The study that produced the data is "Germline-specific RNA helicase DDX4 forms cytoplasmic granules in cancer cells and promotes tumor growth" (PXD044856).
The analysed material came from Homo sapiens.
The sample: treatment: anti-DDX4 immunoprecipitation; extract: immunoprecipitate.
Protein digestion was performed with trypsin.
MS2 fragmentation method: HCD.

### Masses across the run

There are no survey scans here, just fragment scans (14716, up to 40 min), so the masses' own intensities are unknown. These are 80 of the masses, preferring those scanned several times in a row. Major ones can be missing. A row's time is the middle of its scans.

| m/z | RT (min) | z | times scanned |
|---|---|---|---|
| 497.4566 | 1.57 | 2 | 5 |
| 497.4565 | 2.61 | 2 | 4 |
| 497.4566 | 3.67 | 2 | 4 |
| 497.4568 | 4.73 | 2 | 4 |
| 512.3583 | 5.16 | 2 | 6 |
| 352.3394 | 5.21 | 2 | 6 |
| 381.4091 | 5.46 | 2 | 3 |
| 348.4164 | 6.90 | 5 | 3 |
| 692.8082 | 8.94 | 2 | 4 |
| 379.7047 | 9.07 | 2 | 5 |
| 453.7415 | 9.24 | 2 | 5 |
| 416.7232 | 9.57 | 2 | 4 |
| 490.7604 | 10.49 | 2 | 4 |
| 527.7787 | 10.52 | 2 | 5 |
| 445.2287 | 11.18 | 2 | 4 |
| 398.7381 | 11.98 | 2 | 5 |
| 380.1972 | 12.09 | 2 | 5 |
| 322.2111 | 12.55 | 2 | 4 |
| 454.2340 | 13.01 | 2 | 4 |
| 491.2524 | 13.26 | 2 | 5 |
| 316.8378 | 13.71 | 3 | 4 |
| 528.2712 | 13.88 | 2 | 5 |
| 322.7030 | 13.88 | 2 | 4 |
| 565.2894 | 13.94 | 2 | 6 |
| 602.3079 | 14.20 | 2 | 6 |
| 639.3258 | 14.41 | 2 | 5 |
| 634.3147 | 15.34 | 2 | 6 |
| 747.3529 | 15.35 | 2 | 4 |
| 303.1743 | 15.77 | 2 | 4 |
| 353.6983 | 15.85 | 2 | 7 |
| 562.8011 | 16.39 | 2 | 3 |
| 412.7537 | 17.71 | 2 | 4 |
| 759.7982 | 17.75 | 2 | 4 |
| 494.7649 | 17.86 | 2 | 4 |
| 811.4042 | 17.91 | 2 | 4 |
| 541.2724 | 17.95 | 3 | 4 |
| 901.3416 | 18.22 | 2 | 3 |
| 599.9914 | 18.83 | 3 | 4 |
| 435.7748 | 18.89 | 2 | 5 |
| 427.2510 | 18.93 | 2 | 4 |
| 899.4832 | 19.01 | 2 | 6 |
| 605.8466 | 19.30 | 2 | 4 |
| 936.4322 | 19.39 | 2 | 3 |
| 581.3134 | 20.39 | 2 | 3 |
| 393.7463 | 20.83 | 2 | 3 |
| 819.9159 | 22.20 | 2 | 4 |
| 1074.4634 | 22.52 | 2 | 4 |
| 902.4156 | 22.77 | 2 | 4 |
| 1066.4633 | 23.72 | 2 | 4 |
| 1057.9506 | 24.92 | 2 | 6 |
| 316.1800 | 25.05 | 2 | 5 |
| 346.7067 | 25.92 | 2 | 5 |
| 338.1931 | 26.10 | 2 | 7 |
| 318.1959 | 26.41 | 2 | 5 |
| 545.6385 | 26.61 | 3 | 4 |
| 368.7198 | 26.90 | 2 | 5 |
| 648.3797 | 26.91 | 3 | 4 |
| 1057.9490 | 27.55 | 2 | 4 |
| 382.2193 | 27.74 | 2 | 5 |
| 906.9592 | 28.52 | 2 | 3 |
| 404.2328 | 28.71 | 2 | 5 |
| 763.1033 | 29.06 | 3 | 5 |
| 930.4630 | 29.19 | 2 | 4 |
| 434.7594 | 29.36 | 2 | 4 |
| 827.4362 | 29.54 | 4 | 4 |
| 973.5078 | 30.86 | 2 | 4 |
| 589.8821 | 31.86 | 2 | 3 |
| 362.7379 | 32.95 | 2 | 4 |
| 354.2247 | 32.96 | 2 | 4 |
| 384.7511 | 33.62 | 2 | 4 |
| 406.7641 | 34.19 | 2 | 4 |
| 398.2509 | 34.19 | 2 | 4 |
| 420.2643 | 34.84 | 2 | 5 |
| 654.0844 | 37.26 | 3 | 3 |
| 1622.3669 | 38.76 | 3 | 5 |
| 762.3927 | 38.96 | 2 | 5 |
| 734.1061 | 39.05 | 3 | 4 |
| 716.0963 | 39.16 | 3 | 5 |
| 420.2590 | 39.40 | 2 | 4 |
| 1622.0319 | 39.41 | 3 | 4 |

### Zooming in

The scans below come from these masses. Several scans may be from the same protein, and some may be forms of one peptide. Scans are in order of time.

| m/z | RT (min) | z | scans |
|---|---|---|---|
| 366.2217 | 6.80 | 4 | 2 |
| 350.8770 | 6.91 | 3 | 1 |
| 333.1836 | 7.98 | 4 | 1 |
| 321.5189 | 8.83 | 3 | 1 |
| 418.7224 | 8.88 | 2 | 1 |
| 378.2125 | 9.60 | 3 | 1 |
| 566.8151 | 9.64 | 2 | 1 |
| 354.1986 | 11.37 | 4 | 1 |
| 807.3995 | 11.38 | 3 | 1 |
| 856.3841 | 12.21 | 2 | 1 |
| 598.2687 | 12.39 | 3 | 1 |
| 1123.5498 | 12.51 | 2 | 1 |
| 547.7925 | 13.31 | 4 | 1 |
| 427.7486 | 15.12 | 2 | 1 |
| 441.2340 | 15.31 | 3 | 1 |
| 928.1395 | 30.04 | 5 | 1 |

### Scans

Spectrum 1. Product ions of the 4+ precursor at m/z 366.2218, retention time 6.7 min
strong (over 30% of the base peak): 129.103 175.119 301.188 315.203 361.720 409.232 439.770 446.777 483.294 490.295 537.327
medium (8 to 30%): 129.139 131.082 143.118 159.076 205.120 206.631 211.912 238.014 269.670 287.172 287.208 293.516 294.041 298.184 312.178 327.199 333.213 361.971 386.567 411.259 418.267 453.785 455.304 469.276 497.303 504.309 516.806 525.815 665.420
Rank 1: K[+28.0313]SAPATGGVKKPHR (0.50)
Protein: Histone H3.1 (H3C1, P68431) (or a close relative), if the peptide is right
Matched peaks:
175.119  y1 +R
312.178  y2 +H
409.232  y3 +P
205.120  y3²⁺
537.327  y4 +K
665.420  y5 +K
333.213  y5²⁺
411.259  y7²⁺ +GV
439.770  y8²⁺ +G
293.516  y8³⁺
490.295  y9²⁺ +T
327.199  y9³⁺
525.815  y10²⁺ +A
315.203  b3 +K[+28.0313]SA
206.631  b4²⁺ +P
483.294  b5 +A
516.806  y10-H2O²⁺
129.139  a1
287.208  a3
361.720  p-H2O⁴⁺
131.082  internal SA-CO
159.076  internal SA
361.971  p-H2O⁴⁺ iso1

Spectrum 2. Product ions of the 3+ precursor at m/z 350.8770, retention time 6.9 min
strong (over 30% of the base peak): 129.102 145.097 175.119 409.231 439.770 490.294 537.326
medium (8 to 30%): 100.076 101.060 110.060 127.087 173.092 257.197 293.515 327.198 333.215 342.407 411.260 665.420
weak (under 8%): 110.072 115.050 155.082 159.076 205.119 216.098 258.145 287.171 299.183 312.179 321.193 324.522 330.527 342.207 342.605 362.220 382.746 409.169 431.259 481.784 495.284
Rank 1: ATGGVKKPHR (0.99)
Protein: Histone H3.1 (H3C1, P68431) (or a close relative)
Matched peaks:
175.119  y1 +R
312.179  y2 +H
409.231  y3 +P
205.119  y3²⁺
537.326  y4 +K
665.420  y5 +K
333.215  y5²⁺
382.746  y6²⁺ +V
411.260  y7²⁺ +G
439.770  y8²⁺ +G
293.515  y8³⁺
490.294  y9²⁺ +T
327.198  y9³⁺
173.092  b2 +AT
431.259  y8-NH3²⁺
481.784  y9-NH3²⁺
155.082  b2-H2O
145.097  a2
115.050  internal GG
159.076  internal TG
216.098  internal TGG
257.197  internal KK
110.072  Imm-H

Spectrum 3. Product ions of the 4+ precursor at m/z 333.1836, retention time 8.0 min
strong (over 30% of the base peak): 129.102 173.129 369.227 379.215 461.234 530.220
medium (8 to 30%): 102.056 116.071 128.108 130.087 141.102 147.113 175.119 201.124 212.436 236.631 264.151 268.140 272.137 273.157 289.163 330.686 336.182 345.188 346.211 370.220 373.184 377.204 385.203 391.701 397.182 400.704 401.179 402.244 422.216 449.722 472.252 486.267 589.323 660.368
Rank 1: SIRDTPAKN[+0.9840]AQK (0.95)
Protein: Nucleophosmin (NPM1, P06748)
Matched peaks:
147.113  y1 +K
346.211  y3 +AQ
461.234  y4 +N[+0.9840]
589.323  y5 +K
660.368  y6 +A
330.686  y6²⁺
379.215  y7²⁺ +P
377.204  y10³⁺ +RDT
201.124  b2 +SI
472.252  b4 +RD
236.631  b4²⁺
129.102  y1-H2O
130.087  y1-NH3
173.129  a2
373.184  internal RDT
486.267  internal IRDT

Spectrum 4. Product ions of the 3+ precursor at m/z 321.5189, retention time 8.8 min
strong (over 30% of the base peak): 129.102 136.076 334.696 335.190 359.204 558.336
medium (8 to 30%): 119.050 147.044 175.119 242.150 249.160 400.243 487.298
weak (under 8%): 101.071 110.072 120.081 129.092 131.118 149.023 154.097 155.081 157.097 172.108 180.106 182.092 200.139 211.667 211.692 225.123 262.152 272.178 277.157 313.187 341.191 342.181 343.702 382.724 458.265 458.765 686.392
Rank 1: YIQAKPSR (0.99)
Protein: DNA topoisomerase 3-beta-1 (TOP3B, O95985)
Matched peaks:
175.119  y1 +R
262.152  y2 +S
359.204  y3 +P
180.106  y3²⁺
487.298  y4 +K
558.336  y5 +A
686.392  y6 +Q
343.702  y6²⁺
400.243  y7²⁺ +I
277.157  b2 +YI
341.191  y3-H2O
342.181  y3-NH3
334.696  y6-H2O²⁺
335.190  y6-NH3²⁺
249.160  a2
200.139  internal AK
242.150  internal IQ
313.187  internal IQA
101.071  Imm-Q
136.076  Imm-Y

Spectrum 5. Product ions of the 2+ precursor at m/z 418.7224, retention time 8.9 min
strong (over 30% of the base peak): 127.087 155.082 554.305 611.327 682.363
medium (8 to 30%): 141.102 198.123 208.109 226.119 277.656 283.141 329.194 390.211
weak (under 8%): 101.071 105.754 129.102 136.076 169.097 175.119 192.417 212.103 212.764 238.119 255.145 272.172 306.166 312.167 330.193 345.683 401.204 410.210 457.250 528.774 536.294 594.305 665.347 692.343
Rank 1: GPAGPQGPR (0.99)
Protein: Collagen alpha-1(I) chain (COL1A1, P02452)
Matched peaks:
175.119  y1 +R
272.172  y2 +P
329.194  y3 +G
457.250  y4 +Q
554.305  y5 +P
277.656  y5²⁺
611.327  y6 +G
306.166  y6²⁺
682.363  y7 +A
390.211  y8²⁺ +P
155.082  b2 +GP
226.119  b3 +A
283.141  b4 +G
255.145  y2-NH3
312.167  y3-NH3
594.305  y6-NH3
208.109  b3-H2O
127.087  a2
198.123  a3
410.210  p-NH3²⁺
141.102  internal PA-CO
169.097  internal PA
101.071  Imm-Q

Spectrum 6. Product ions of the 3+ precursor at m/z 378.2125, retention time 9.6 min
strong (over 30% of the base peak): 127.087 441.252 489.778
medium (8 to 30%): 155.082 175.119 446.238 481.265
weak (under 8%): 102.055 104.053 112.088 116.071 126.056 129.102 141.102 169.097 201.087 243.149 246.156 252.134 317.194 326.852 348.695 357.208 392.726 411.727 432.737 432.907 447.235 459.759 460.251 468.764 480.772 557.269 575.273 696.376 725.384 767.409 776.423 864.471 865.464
Rank 1: GPPPAPRPTSR (0.99)
Protein: RNA-binding protein FXR2 (FXR2, P51116)
Matched peaks:
175.119  y1 +R
460.251  y4 +PTS
357.208  y6²⁺ +PR
392.726  y7²⁺ +A
441.252  y8²⁺ +P
489.778  y9²⁺ +P
326.852  y9³⁺
155.082  b2 +GP
252.134  b3 +P
696.376  y6-NH3
348.695  y6-NH3²⁺
767.409  y7-NH3
864.471  y8-NH3
432.737  y8-NH3²⁺
480.772  y9-H2O²⁺
481.265  y9-NH3²⁺
127.087  a2
141.102  internal PA-CO
169.097  internal PA
112.088  Imm-R-NH3

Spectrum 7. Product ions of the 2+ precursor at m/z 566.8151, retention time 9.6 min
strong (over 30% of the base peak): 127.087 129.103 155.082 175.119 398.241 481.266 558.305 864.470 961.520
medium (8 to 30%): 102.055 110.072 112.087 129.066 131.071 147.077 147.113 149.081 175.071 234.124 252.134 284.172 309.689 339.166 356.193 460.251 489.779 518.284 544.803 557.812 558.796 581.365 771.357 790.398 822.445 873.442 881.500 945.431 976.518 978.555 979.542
Same neutral mass as scan 6, at another charge and at about the same time. Recurring here: that scan's b2, b3, y1, y4 and y9²⁺.
Rank 1: GPPPAPRPTSR (0.90)
Protein: RNA-binding protein FXR2 (FXR2, P51116)
Matched peaks:
175.119  y1 +R
460.251  y4 +PTS
881.500  y8
978.555  y9 +P
489.779  y9²⁺
155.082  b2 +GP
252.134  b3 +P
864.470  y8-NH3
961.520  y9-NH3
481.266  y9-NH3²⁺
234.124  b3-H2O
127.087  a2
557.812  p-H2O²⁺
558.305  p-NH3²⁺
112.087  Imm-R-NH3

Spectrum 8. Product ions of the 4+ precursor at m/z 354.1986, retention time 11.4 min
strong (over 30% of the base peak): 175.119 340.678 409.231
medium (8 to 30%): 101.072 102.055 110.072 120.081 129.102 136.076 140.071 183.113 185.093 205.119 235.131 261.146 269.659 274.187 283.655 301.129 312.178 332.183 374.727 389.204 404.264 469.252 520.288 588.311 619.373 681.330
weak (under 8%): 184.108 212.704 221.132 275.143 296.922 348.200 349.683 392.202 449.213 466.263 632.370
Rank 1: QTPSRQPPLPHR (0.90)
Protein: KH domain-containing, RNA-binding, signal transduction-associated protein 1 (KHDRBS1, Q07666)
Matched peaks:
175.119  y1 +R
312.178  y2 +H
409.231  y3 +P
205.119  y3²⁺
619.373  y5 +PL
296.922  y10⁴⁺
349.683  b6²⁺
392.202  y3-NH3
681.330  b6-NH3
340.678  b6-H2O²⁺
389.204  b7-H2O²⁺
101.072  a1
185.093  internal PS
469.252  internal PSRQ
110.072  Imm-H

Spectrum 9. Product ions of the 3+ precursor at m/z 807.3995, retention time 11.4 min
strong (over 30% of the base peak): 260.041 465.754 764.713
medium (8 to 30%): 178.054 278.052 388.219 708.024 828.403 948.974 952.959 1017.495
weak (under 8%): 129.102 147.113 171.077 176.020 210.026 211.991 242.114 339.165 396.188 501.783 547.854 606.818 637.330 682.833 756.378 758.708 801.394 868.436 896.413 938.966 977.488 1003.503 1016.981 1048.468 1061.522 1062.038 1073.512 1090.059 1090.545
Rank 1: GSPGPAGP[+15.9949]KGSP[+15.9949]GEAGRP[+15.9949]GEAGLP[+15.9949]GAK (0.40)
Protein: Collagen alpha-1(I) chain (COL1A1, P02452), if the peptide is right
Matched peaks:
147.113  y1 +K
388.219  y4 +P[+15.9949]GA
606.818  y13²⁺
756.378  y16²⁺ +P[+15.9949]GE
828.403  y18²⁺ +GS
948.974  y20²⁺ +P[+15.9949]K
977.488  y21²⁺ +G
1061.522  y23²⁺ +PA
242.114  b3 +GSP
396.188  b5 +GP
896.413  b20²⁺
1016.981  b23²⁺ +AGL
1073.512  b24²⁺ +P[+15.9949]
129.102  y1-H2O
801.394  p-H2O³⁺
339.165  internal SPGP

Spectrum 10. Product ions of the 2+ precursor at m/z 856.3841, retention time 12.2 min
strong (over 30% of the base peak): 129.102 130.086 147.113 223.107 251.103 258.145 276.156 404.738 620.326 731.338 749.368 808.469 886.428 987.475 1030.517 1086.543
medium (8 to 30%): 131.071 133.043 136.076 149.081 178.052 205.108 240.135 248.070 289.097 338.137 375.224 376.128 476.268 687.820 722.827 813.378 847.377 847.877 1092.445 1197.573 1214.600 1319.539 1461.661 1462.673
Rank 1: SYSC[+57.0215]QVTHEGSTVEK (0.99)
Protein: Immunoglobulin lambda constant 6 (IGLC6, P0CF74) (or a close relative)
Matched peaks:
147.113  y1 +K
276.156  y2 +E
375.224  y3 +V
476.268  y4 +T
620.326  y6 +GS
749.368  y7 +E
886.428  y8 +H
987.475  y9 +T
1086.543  y10 +V
1214.600  y11 +Q
687.820  y12²⁺ +C[+57.0215]
1461.661  y13 +S
731.338  y13²⁺
251.103  b2 +SY
338.137  b3 +S
1092.445  b9
129.102  y1-H2O
130.086  y1-NH3
258.145  y2-H2O
1197.573  y11-NH3
722.827  y13-NH3²⁺
1319.539  b12-H2O
223.107  a2
847.377  p-H2O²⁺
847.877  p-NH3²⁺
248.070  internal SC[+57.0215]
289.097  internal C[+57.0215]Q
376.128  internal SC[+57.0215]Q
133.043  Imm-C(cam)
136.076  Imm-Y
1462.673  y13 iso1

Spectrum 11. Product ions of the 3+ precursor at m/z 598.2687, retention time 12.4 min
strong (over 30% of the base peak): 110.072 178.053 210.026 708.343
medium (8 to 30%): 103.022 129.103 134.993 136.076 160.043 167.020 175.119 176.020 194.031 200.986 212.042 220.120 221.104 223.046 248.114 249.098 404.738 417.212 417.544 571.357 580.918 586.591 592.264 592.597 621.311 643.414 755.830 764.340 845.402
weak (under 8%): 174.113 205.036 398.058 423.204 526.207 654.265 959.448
Rank 1: QHGGYQYNHSGFGQGR (0.90)
Protein: Protein FAM98A (FAM98A, Q8NCA5)
Matched peaks:
175.119  y1 +R
621.311  y6
708.343  y7 +S
845.402  y8 +H
423.204  y8²⁺
959.448  y9 +N
764.340  y14²⁺
755.830  y14-NH3²⁺
248.114  b2-H2O
249.098  b2-NH3
526.207  b5-NH3
654.265  b6-NH3
592.264  p-H2O³⁺
592.597  p-NH3³⁺
110.072  Imm-H
136.076  Imm-Y

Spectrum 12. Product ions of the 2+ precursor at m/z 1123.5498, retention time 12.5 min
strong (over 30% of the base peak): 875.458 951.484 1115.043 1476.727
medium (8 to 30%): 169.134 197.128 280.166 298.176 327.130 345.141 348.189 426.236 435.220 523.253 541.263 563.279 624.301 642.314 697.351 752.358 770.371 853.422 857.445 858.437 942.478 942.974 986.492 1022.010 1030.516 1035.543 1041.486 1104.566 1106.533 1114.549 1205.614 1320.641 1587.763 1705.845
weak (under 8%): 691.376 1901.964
Rank 1: no reliable match

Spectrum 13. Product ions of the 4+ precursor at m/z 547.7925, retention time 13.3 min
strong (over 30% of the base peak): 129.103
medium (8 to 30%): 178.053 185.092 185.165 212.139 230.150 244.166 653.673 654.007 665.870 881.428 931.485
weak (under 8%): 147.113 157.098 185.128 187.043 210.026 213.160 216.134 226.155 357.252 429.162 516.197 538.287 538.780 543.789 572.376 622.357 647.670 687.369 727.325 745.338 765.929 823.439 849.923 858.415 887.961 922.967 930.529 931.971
Rank 1: TKPSEDSLSGQKGDSVSKLPK (0.99)
Protein: RNA-binding protein FXR2 (FXR2, P51116)
Matched peaks:
147.113  y1 +K
244.166  y2 +P
357.252  y3 +L
572.376  y5 +SK
930.529  y9
622.357  y12²⁺ +GQK
665.870  y13²⁺ +S
765.929  y15²⁺ +SL
823.439  y16²⁺ +D
887.961  y17²⁺ +E
931.485  y18²⁺ +S
653.673  y19³⁺ +P
230.150  b2 +TK
745.338  b7
858.415  b8 +L
129.103  y1-H2O
226.155  y2-H2O
922.967  y18-NH3²⁺
212.139  b2-H2O
727.325  b7-H2O
157.098  internal PS-CO
185.092  internal PS
216.134  internal SK
429.162  internal PSED
516.197  internal PSEDS
654.007  y19³⁺ iso1

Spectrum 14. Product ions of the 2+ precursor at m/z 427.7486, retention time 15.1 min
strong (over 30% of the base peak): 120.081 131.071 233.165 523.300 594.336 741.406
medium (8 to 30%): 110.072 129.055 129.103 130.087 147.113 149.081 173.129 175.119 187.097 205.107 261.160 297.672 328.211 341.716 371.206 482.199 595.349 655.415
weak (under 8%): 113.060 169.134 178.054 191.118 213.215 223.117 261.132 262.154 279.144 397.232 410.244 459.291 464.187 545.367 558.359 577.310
Rank 1: IFAGYKR (0.95)
Protein: Large ribosomal subunit protein eL33 (RPL35A, P18077)
Matched peaks:
175.119  y1 +R
523.300  y4 +GYK
262.154  y4²⁺
594.336  y5 +A
297.672  y5²⁺
741.406  y6 +F
371.206  y6²⁺
261.160  b2 +IF
577.310  y5-NH3
233.165  a2
120.081  Imm-F

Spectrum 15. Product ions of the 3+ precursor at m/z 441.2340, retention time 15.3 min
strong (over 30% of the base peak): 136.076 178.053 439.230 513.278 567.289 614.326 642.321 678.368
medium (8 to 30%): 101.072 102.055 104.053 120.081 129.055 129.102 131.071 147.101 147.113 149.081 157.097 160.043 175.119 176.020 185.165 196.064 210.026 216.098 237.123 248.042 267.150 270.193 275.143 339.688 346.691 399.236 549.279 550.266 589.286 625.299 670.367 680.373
Rank 1: unidentified

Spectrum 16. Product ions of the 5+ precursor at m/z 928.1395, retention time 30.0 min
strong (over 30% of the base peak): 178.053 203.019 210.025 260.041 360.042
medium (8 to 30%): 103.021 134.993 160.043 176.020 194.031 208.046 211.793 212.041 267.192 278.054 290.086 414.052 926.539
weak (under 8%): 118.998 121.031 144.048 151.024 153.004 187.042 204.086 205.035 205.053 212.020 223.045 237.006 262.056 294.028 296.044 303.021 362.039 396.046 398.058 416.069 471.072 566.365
Rank 1: unassigned

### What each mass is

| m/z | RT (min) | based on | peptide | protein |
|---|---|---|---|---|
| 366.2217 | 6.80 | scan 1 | K[+28.0313]SAPATGGVKKPHR (uncertain) | H3C1 (or a close relative), if the peptide is right |
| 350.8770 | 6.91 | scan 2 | ATGGVKKPHR | H3C1 (or a close relative) |
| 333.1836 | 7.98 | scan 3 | SIRDTPAKN[+0.9840]AQK | NPM1 |
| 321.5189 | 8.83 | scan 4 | YIQAKPSR | TOP3B |
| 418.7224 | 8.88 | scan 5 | GPAGPQGPR | COL1A1 |
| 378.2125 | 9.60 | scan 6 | GPPPAPRPTSR | FXR2 |
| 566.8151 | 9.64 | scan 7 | GPPPAPRPTSR | FXR2 |
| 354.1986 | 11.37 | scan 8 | QTPSRQPPLPHR | KHDRBS1 |
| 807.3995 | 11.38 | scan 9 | GSPGPAGP[+15.9949]KGSP[+15.9949]GEAGRP[+15.9949]GEAGLP[+15.9949]GAK (only a guess) | COL1A1, if the peptide is right |
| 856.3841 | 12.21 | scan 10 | SYSC[+57.0215]QVTHEGSTVEK | IGLC6 (or a close relative) |
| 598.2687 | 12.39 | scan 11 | QHGGYQYNHSGFGQGR | FAM98A |
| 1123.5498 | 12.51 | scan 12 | unlabelled | - |
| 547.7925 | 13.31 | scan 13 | TKPSEDSLSGQKGDSVSKLPK | FXR2 |
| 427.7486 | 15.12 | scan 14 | IFAGYKR | RPL35A |
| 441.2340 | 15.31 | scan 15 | unlabelled | - |
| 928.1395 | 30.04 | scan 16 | unlabelled | - |

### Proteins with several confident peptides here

- Scans 6, 7 and 13: 2 peptides of RNA-binding protein FXR2 (FXR2, P51116). These scans cover residues 491-501 and 631-651 of its 673 residues.